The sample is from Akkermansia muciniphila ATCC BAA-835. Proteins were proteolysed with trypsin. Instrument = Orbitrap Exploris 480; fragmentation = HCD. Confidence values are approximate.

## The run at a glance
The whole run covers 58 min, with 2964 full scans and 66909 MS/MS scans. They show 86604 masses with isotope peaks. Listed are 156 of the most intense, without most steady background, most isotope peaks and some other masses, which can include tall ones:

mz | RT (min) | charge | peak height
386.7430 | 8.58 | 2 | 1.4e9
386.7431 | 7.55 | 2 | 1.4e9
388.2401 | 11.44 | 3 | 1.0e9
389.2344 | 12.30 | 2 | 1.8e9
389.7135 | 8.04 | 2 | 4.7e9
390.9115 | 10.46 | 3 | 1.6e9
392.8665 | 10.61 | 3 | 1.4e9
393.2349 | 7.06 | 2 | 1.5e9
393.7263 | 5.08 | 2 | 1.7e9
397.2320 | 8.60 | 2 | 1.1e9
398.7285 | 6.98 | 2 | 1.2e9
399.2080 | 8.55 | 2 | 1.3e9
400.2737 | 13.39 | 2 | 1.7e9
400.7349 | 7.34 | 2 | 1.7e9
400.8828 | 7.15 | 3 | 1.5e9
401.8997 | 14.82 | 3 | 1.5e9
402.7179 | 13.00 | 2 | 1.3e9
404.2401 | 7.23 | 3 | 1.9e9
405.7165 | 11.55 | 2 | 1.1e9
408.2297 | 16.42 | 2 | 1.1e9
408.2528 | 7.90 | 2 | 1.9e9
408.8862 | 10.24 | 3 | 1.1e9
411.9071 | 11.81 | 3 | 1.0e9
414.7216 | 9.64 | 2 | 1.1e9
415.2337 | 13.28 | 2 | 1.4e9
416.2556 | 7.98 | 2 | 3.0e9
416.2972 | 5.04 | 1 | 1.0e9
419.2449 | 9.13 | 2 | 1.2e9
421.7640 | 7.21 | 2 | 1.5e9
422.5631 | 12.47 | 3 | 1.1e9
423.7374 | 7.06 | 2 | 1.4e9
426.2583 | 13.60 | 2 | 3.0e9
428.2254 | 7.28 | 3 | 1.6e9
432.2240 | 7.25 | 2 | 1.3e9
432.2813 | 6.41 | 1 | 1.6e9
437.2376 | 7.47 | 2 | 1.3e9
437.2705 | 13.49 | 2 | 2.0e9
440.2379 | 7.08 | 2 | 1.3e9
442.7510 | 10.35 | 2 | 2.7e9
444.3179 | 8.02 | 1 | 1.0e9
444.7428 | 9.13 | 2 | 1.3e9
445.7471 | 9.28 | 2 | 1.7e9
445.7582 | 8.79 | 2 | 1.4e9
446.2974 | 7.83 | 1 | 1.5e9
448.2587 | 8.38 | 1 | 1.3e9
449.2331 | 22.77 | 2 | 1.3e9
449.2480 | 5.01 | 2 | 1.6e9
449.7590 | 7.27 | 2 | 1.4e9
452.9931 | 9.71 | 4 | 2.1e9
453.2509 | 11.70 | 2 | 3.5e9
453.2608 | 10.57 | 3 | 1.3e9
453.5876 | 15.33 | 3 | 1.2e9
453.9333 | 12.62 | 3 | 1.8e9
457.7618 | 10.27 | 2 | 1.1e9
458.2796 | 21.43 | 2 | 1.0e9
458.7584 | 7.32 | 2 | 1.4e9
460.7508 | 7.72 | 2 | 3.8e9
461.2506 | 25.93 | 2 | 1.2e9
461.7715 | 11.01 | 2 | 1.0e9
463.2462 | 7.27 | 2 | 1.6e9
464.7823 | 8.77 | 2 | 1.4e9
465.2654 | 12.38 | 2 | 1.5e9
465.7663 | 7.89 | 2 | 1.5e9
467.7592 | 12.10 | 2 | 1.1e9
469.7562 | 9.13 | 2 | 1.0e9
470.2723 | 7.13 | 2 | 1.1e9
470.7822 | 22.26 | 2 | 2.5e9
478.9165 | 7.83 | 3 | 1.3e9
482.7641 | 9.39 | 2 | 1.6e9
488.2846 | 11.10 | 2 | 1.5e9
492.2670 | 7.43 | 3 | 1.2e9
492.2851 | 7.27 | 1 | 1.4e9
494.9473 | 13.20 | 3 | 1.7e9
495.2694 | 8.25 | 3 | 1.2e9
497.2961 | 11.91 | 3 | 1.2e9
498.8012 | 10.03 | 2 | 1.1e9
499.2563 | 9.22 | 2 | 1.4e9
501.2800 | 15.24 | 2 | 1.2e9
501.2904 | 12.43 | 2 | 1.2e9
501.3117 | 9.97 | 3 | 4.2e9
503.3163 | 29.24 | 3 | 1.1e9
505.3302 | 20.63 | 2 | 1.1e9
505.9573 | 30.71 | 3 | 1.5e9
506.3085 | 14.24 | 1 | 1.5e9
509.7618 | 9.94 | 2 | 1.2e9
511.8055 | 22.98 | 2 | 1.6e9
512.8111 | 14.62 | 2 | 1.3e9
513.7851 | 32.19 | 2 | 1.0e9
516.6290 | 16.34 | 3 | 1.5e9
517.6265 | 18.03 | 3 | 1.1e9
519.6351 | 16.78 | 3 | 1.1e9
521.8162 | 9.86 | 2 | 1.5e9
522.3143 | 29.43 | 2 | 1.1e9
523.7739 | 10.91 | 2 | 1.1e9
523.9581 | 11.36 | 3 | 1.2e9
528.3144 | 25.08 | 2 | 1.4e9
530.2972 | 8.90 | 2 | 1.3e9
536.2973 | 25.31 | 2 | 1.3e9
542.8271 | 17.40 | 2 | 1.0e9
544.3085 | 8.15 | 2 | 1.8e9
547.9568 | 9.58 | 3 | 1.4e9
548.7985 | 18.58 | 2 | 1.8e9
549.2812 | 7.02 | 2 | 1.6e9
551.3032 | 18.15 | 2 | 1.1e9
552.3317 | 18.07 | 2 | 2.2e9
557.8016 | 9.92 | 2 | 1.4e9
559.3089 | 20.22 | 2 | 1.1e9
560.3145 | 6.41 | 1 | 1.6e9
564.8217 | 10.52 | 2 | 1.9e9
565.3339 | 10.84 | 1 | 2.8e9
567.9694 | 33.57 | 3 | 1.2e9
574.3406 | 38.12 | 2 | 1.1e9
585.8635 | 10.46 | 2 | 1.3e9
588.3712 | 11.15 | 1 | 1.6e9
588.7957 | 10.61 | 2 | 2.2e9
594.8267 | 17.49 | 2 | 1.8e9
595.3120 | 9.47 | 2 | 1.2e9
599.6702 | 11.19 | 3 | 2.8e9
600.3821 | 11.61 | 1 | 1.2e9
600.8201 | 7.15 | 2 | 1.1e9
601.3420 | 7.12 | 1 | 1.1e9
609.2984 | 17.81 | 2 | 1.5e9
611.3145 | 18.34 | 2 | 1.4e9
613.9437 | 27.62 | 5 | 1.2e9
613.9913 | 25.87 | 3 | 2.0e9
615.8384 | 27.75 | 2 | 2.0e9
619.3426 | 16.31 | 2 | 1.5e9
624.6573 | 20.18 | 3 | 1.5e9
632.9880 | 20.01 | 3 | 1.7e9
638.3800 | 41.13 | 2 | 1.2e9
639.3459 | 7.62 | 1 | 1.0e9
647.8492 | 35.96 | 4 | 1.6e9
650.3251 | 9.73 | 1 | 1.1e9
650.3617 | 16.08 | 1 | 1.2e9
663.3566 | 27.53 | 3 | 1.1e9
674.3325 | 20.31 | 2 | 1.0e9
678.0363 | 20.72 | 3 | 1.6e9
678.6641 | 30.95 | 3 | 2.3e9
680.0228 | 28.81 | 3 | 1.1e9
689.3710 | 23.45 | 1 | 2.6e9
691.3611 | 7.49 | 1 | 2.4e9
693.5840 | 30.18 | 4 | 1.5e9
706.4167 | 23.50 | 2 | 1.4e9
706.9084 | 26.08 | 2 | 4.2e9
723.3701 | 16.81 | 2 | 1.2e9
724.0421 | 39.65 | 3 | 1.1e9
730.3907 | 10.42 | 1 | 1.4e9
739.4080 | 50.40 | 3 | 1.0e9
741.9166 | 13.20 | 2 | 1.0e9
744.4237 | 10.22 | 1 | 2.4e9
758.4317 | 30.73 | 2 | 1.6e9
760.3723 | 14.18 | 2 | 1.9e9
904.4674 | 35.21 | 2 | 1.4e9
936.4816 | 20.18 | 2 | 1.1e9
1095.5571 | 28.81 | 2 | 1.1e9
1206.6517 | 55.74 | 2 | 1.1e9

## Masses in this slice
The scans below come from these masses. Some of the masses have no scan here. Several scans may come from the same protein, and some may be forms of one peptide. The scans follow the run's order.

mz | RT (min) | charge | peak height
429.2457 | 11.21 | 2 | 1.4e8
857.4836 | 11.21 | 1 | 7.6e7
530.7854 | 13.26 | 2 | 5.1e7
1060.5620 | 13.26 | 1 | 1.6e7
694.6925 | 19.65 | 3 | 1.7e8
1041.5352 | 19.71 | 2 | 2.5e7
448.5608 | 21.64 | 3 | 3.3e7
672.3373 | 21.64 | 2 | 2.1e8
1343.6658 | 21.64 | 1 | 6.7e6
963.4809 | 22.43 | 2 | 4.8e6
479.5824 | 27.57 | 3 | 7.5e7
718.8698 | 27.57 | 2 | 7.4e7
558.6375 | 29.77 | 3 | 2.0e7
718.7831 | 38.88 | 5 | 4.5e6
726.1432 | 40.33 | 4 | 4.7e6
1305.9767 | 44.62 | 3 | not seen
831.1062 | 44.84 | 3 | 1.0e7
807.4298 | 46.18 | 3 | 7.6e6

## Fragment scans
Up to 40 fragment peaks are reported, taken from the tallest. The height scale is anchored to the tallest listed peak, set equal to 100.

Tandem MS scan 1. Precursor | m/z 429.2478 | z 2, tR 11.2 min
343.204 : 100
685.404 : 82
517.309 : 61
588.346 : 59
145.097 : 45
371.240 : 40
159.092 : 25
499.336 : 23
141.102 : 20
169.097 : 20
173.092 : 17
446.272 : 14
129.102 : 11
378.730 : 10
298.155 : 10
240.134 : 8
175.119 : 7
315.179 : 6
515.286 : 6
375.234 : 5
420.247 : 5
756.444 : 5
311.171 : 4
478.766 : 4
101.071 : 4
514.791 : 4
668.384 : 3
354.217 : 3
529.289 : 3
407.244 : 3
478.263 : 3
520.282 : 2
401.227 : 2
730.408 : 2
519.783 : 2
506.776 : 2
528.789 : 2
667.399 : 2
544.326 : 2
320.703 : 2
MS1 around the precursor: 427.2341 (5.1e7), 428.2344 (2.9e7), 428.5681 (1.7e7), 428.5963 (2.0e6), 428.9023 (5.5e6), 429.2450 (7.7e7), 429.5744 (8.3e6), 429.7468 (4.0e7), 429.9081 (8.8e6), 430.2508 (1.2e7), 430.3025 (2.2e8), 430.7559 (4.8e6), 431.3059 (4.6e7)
Ion assignments: 175.119 = y1, 375.234 = y3, 446.272 = y4, 517.309 = y5, 588.346 = y6, 685.404 = y7, 343.204 = y7++, 173.092 = b2, 145.097 = a2, 141.102 = int(AP-CO), 169.097 = int(AP), 240.134 = int(APA), 311.171 = int(APAA)
Possible identities: {"TAPAAALSR": "high, 99%"}

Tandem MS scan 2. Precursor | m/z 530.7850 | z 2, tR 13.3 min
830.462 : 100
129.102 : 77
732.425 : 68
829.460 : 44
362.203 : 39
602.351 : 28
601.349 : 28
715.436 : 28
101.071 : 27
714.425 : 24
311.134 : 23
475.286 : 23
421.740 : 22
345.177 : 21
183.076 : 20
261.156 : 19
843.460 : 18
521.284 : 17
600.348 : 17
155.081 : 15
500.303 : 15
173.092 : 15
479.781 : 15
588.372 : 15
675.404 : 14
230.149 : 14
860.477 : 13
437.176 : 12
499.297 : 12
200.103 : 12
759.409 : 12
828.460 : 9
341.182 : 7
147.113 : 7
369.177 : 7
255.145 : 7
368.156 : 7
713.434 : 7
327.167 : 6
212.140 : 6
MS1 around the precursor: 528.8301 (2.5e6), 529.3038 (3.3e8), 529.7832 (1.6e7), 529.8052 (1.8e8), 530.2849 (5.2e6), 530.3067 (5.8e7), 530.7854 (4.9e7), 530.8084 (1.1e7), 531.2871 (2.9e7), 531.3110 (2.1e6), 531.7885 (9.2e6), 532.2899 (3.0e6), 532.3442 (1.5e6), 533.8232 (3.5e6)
Ion assignments: 147.113 = y1, 261.156 = y2, 362.203 = y3, 475.286 = y4, 588.372 = y5, 675.404 = y6, 732.425 = y7, 860.477 = y8, 129.102 = y1-H2O, 345.177 = y3-NH3, 843.460 = y8-NH3, 421.740 = y8-H2O++, 183.076 = b2-H2O, 311.134 = b3-H2O, 368.156 = b4-H2O, 173.092 = a2, 200.103 = int(AQ), 101.071 = imm(Q)
Possible identities: {"EAQGSLLTNK": "high, 99%"}
Further peaks fit a co-eluting peptide: TKDITGGLPR, charge 2, m/z 529.30; its peaks: 230.149 = b2, 499.297 = y5, 600.348 = y6, 713.434 = y7, 828.460 = y8

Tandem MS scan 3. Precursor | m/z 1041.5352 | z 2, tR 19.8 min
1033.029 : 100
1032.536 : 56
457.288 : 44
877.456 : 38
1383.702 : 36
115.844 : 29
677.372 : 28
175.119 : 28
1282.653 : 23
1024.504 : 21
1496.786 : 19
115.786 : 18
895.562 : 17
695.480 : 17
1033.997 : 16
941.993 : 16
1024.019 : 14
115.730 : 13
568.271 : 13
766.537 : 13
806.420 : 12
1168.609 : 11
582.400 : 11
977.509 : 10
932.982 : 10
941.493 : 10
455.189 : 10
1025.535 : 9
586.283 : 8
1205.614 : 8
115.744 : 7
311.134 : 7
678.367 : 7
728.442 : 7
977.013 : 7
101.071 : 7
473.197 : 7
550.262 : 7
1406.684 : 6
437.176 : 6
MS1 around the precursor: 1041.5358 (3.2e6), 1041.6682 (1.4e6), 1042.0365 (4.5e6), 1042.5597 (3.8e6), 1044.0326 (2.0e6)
Against scan 2, the neutral mass is about 1021.50 Da heavier. Shifted by that mass: that scan's y1 to 1168.609 (y10 here), y2 to 1282.653 (y11 here), y3 to 1383.702 (y12 here), y4 to 1496.786 (y13 here).
Ion assignments: 175.119 = y1, 457.288 = y4, 677.372 = y6, 806.420 = y7, 877.456 = y8, 1168.609 = y10, 1282.653 = y11, 1383.702 = y12, 1496.786 = y13, 941.493 = y17++, 977.013 = y18++, 473.197 = b5, 586.283 = b6, 1205.614 = b11, 932.982 = y17-NH3++, 311.134 = b3-H2O, 455.189 = b5-H2O, 568.271 = b6-H2O, 1025.535 = b10-NH3, 1032.536 = p-H2O++, 1033.029 = p-NH3++, 101.071 = imm(Q), 941.993 = y17++ isotope, 977.509 = y18++ isotope
Possible identities: {"EAQGSLLTNKYAEGYPGKR": "high, 99%"}

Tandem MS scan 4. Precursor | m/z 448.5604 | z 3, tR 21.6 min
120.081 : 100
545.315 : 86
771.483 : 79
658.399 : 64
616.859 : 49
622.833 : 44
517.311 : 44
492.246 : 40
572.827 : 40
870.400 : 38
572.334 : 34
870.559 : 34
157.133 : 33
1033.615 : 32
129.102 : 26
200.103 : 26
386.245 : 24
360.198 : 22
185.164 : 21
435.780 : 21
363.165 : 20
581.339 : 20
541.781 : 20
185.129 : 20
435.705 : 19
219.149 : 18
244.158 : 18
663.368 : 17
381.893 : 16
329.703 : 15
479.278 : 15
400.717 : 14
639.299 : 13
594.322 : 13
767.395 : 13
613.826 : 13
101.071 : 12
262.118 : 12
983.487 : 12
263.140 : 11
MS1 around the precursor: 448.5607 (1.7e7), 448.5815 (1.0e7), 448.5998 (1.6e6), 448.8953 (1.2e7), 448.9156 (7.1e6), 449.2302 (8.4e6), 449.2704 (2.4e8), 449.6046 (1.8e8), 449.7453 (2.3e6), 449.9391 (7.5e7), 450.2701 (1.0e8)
Ion assignments: 639.299 = y5, 767.395 = y6, 870.400 = y7, 435.705 = y7++, 983.487 = y8, 492.246 = y8++, 541.781 = y9++, 262.118 = b3, 129.102 = y1-H2O, 120.081 = imm(F)
Possible identities: {"GGFVICKEEYAK": "fairly high, 90%"}
Further peaks fit a co-eluting peptide: IAQYVLLGKGGAR, charge 3, m/z 449.27; its peaks: 185.129 = b2, 360.198 = y4, 545.315 = y6, 658.399 = y7, 771.483 = y8, 1033.615 = y10

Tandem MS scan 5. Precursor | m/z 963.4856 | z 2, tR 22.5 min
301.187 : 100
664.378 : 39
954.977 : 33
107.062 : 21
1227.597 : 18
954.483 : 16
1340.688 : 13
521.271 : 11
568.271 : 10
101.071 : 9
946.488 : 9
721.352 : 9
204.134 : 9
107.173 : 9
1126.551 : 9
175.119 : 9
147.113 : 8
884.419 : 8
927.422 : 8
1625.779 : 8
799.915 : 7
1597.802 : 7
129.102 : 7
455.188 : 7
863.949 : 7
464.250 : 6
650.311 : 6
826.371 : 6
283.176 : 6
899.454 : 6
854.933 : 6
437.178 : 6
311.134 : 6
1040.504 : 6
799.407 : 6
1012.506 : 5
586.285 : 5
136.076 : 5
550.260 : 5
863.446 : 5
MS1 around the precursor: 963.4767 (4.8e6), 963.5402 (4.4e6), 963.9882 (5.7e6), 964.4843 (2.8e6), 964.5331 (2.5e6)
Compared with scan 3, this peptide measures about 156.10 Da lighter. Recurring here: that scan's b6. Shifted by that mass: scan 3's y4 to 301.187 (y3 here), y6 to 521.271 (y5 here), y7 to 650.311 (y6 here), y8 to 721.352 (y7 here), y10 to 1012.506 (y9 here).
Ion assignments: 147.113 = y1, 204.134 = y2, 301.187 = y3, 464.250 = y4, 521.271 = y5, 650.311 = y6, 721.352 = y7, 884.419 = y8, 1012.506 = y9, 1126.551 = y10, 1227.597 = y11, 1340.688 = y12, 799.407 = y15++, 863.446 = y16++, 586.285 = b6, 1625.779 = b15, 129.102 = y1-H2O, 283.176 = y3-H2O, 854.933 = y16-NH3++, 311.134 = b3-H2O, 455.188 = b5-H2O, 568.271 = b6-H2O, 954.483 = p-H2O++, 954.977 = p-NH3++, 101.071 = imm(Q), 136.076 = imm(Y), 799.915 = y15++ isotope, 863.949 = y16++ isotope
Possible identities: {"EAQGSLLTNKYAEGYPGK": "high, 99%"}

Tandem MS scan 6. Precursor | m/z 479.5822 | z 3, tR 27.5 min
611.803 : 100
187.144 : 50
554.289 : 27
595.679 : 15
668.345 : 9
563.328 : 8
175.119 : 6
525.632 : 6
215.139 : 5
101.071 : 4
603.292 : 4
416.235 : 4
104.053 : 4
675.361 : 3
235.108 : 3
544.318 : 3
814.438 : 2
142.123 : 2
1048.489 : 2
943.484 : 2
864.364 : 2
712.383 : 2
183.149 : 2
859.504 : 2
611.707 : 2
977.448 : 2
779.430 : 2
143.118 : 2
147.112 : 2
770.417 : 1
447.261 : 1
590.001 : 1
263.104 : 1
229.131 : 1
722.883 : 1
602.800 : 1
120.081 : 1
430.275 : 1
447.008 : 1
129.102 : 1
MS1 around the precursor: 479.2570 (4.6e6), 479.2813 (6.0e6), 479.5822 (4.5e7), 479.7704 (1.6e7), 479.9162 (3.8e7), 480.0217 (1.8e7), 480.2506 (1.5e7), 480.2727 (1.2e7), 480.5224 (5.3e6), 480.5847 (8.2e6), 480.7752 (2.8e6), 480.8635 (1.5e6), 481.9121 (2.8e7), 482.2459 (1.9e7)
Ion assignments: 175.119 = y1, 544.318 = y5, 675.361 = y6, 416.235 = y7++, 554.289 = y9++, 611.803 = y10++, 668.345 = y11++, 215.139 = b2, 229.131 = y2-NH3, 814.438 = y7-NH3, 943.484 = y8-NH3, 602.800 = y10-H2O++, 603.292 = y10-NH3++, 187.144 = a2, 235.108 = int(DF-CO), 263.104 = int(DF), 101.071 = imm(Q), 104.053 = imm(M), 120.081 = imm(F)
Possible identities: {"TIDFERMGQIAR": "high, 99%"}

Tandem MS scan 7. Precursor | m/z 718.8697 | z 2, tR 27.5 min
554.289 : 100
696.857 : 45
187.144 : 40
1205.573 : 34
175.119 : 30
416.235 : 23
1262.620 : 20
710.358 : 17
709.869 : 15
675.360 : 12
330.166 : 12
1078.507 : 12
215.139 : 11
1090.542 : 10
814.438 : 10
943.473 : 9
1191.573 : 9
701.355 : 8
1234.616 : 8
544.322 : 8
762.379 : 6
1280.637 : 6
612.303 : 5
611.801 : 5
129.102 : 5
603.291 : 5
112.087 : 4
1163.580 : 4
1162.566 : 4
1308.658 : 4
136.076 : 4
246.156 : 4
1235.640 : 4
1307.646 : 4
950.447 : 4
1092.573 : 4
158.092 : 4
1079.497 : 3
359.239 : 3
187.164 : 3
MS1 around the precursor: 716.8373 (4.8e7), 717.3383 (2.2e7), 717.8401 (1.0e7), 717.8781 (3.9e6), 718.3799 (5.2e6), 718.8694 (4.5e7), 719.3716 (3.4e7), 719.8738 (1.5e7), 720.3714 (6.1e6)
The same neutral mass as scan 6, at another charge and at about the same time. The peaks in common include that scan's b2, y1, y5, y6, y7++, y9++ and y10++.
Ion assignments: 175.119 = y1, 246.156 = y2, 359.239 = y3, 544.322 = y5, 675.360 = y6, 416.235 = y7++, 554.289 = y9++, 611.801 = y10++, 215.139 = b2, 330.166 = b3, 762.379 = b6, 950.447 = b8, 1078.507 = b9, 1191.573 = b10, 1262.620 = b11, 158.092 = y1-NH3, 814.438 = y7-NH3, 943.473 = y8-NH3, 1090.542 = y9-NH3, 1205.573 = y10-NH3, 603.291 = y10-NH3++, 187.144 = a2, 1163.580 = a10, 1234.616 = a11, 709.869 = p-H2O++, 710.358 = p-NH3++, 112.087 = imm(R-NH3), 612.303 = y10++ isotope
Possible identities: {"TIDFERMGQIAR": "high, 99%"}

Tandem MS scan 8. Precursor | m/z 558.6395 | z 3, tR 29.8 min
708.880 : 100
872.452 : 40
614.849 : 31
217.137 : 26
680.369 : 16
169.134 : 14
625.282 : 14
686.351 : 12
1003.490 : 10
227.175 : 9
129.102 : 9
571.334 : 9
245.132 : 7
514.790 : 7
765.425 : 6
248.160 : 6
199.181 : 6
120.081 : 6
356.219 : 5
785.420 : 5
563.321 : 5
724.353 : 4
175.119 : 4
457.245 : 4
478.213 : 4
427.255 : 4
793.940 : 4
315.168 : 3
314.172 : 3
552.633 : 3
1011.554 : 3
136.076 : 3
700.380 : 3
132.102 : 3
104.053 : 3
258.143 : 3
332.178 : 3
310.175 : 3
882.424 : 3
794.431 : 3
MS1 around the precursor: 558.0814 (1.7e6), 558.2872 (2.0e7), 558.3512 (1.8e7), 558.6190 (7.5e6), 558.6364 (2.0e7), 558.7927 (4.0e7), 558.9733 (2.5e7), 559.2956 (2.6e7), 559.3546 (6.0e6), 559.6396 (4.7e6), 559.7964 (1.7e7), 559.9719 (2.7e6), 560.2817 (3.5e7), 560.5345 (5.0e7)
Ion assignments: 175.119 = y1, 514.790 = y9++, 571.334 = y10++, 614.849 = y11++, 680.369 = y12++, 708.880 = y13++, 765.425 = y14++, 793.940 = y15++, 258.143 = b3, 315.168 = b4, 1011.554 = y9-NH3, 785.420 = y15-NH3++, 552.633 = p-H2O+++, 104.053 = imm(M)
Possible identities: {"SGIGMSIAANRWVGVR": "fairly high, 90%"}
Further peaks fit a co-eluting peptide: YKGTLLDGTVFDDTK, charge 3, m/z 558.29; its peaks: 248.160 = y2, 478.213 = y4, 563.321 = b5, 625.282 = y5, 724.353 = y6, 882.424 = y8

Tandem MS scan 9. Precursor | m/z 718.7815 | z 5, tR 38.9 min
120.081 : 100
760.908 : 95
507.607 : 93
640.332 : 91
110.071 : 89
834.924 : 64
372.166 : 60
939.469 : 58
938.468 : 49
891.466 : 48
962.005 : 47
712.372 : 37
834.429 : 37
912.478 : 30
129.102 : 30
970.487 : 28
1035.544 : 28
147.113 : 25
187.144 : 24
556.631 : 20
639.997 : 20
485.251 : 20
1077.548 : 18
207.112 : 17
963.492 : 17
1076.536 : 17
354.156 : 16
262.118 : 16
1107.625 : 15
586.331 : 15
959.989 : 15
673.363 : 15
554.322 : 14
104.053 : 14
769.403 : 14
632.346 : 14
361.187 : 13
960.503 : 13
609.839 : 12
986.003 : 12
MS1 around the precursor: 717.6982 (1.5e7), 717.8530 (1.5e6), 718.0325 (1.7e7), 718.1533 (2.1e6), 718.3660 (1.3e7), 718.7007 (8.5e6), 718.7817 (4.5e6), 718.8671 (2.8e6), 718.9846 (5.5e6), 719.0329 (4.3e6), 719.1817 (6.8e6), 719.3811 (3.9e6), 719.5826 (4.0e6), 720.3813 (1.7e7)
Ion assignments: 147.113 = y1, 1107.625 = y11, 554.322 = y11++, 712.372 = y14++, 760.908 = y15++, 507.607 = y15+++, 556.631 = y16+++, 262.118 = b3, 361.187 = b4, 834.429 = b8, 485.251 = b13+++, 912.478 = b17++, 962.005 = b18++, 1035.544 = b19++, 129.102 = y1-H2O, 609.839 = y12-NH3++, 104.053 = imm(M), 110.071 = imm(H), 120.081 = imm(F)
Possible identities: {"GGFVICKEEYAKKLDAAVFPGMQGGPLMHIIAAK": "fairly high, 90%"}

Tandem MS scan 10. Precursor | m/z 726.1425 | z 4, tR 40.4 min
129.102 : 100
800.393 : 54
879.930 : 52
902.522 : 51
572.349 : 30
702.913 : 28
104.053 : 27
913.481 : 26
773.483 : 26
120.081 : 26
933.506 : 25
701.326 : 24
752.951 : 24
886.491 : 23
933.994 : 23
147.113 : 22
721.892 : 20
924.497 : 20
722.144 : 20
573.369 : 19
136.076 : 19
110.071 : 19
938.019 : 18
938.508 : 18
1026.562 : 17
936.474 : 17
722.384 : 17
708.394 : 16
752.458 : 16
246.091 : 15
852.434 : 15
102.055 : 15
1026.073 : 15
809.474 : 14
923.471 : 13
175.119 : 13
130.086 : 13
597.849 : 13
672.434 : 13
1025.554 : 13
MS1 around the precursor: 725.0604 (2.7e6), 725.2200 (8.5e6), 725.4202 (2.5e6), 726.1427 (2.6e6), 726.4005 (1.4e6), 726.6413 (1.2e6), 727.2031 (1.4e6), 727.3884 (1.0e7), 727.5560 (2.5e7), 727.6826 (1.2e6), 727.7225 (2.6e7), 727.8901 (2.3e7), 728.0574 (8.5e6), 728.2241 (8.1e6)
Ion assignments: 147.113 = y1, 573.369 = y5, 672.434 = y6, 773.483 = y7, 902.522 = y8, 572.349 = y10++, 933.506 = y18++, 1025.554 = y20++, 246.091 = b2, 852.434 = b7, 923.471 = b8, 879.930 = b17++, 936.474 = b18++, 129.102 = y1-H2O, 130.086 = y1-NH3, 924.497 = y18-H2O++, 721.892 = p-NH3++++, 102.055 = imm(E), 104.053 = imm(M), 110.071 = imm(H), 136.076 = imm(Y), 722.144 = p-NH3++++ isotope
Possible identities: {"MNTTYKIAIGADHAGVDLKETVAELLK": "fairly high, 90%"}
Further peaks fit a co-eluting peptide: IARVPSKEEIAPIVNEQLIVEFYSR, charge 4, m/z 725.91; its peaks: 175.119 = y1, 701.326 = y5, 800.393 = y6, 913.481 = y7, 1026.562 = y8

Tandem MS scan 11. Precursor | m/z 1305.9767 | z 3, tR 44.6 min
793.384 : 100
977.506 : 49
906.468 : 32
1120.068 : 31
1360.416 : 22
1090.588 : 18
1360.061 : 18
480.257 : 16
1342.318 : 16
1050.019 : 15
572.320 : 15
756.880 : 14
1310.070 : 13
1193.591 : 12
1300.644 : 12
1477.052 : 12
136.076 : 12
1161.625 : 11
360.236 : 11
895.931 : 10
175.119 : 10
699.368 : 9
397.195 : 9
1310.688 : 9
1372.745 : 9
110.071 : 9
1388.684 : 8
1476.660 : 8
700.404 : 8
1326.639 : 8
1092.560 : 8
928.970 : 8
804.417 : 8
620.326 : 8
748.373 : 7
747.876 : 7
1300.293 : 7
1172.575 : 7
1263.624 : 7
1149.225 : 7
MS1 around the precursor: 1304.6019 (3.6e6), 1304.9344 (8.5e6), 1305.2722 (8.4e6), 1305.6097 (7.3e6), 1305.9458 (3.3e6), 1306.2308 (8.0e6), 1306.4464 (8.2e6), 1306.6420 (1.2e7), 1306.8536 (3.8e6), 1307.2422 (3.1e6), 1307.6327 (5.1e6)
Ion assignments: 906.468 = y8, 1326.639 = y12, 1310.688 = y26-NH3++, 1300.293 = p-NH3+++, 110.071 = imm(H), 136.076 = imm(Y)
Possible identities: {"ACGAYLFVDMAHIAGLVAGGQHPNPVPHADFVSSTTHK": "low, 60%"}

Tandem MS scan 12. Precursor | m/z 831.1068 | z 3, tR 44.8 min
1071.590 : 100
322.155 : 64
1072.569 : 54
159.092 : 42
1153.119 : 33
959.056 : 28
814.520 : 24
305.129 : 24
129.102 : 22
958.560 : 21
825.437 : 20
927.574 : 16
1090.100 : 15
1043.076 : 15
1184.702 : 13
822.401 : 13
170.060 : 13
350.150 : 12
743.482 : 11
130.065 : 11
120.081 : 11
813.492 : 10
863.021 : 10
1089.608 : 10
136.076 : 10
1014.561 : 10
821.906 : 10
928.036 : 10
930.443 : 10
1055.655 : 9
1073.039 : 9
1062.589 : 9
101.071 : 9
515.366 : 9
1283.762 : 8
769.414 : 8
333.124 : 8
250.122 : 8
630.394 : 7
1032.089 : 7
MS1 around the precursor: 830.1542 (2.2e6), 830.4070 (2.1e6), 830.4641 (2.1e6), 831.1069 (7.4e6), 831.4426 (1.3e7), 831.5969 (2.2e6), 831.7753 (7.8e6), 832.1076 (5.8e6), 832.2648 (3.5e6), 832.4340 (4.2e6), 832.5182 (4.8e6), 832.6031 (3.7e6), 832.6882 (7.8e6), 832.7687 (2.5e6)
Ion assignments: 515.366 = y4, 630.394 = y5, 743.482 = y6, 814.520 = y7, 1055.655 = y9, 1184.702 = y10, 1283.762 = y11, 813.492 = y14++, 863.021 = y15++, 1014.561 = y17++, 1043.076 = y18++, 1071.590 = y19++, 1153.119 = y20++, 350.150 = b2, 129.102 = y1-H2O, 1062.589 = y19-H2O++, 322.155 = a2, 825.437 = p-NH3+++, 101.071 = imm(Q), 136.076 = imm(Y), 159.092 = imm(W)
Possible identities: {"WYGGC[+71.0371]EVVDKVEQLAIDRVLK": "medium, 75%"}

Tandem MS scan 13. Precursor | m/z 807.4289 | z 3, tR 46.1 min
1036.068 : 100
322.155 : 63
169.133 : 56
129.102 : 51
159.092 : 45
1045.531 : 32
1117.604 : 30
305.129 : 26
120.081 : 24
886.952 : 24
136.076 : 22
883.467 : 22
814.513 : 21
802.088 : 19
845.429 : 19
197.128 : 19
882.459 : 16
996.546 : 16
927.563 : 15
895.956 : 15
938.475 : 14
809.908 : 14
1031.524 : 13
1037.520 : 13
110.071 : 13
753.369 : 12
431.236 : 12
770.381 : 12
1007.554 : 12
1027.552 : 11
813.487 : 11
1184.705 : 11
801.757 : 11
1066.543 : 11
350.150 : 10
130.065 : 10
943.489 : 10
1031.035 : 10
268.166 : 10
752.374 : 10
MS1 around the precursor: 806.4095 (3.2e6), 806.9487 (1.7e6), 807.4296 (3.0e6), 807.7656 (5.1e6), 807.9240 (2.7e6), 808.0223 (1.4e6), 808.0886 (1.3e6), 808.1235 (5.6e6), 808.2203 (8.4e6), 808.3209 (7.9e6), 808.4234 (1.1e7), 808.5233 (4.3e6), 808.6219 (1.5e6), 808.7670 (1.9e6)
Ion assignments: 814.513 = y7, 1184.705 = y10, 813.487 = y14++, 1007.554 = y18++, 1036.068 = y19++, 1117.604 = y20++, 350.150 = b2, 895.956 = b16++, 1031.524 = b18++, 129.102 = y1-H2O, 1027.552 = y19-NH3++, 886.952 = b16-H2O++, 322.155 = a2, 801.757 = p-NH3+++, 136.076 = imm(Y), 159.092 = imm(W), 802.088 = p-NH3+++ isotope
Possible identities: {"WYGGCEVVDKVEQLAIDRVLK": "fairly high, 90%"}

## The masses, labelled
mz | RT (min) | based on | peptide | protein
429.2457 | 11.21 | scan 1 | TAPAAALSR | glyA
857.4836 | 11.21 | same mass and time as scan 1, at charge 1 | TAPAAALSR | glyA
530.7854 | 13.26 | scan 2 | EAQGSLLTNK | glyA
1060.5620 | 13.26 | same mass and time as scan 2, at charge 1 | EAQGSLLTNK | glyA
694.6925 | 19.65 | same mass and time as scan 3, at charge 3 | EAQGSLLTNKYAEGYPGKR | glyA
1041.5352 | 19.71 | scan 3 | EAQGSLLTNKYAEGYPGKR | glyA
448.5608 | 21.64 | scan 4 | GGFVICKEEYAK | glyA
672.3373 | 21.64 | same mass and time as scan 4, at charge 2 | GGFVICKEEYAK | glyA
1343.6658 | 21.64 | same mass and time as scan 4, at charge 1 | GGFVICKEEYAK | glyA
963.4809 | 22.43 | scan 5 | EAQGSLLTNKYAEGYPGK | glyA
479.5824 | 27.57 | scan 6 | TIDFERMGQIAR | glyA
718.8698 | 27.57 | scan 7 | TIDFERMGQIAR | glyA
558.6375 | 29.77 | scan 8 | SGIGMSIAANRWVGVR | glyA
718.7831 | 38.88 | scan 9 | GGFVICKEEYAKKLDAAVFPGMQGGPLMHIIAAK | glyA
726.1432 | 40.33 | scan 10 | MNTTYKIAIGADHAGVDLKETVAELLK | glyA
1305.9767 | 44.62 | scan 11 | ACGAYLFVDMAHIAGLVAGGQHPNPVPHADFVSSTTHK (uncertain) | glyA, if the peptide is right
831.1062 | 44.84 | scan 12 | WYGGC[+71.0371]EVVDKVEQLAIDRVLK (uncertain) | glyA, if the peptide is right
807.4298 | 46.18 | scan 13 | WYGGCEVVDKVEQLAIDRVLK | glyA

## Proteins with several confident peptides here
- Scans 1, 2, 3, 4, 5, 6, 7, 8, 9, 10 and 13: 10 peptides of Serine hydroxymethyltransferase (glyA, B2UM06). These scans cover residues 5-31, 75-90, 96-104, 190-229, 326-337 and 382-415 of its 566 residues. Scans 11 and 12 may belong here too.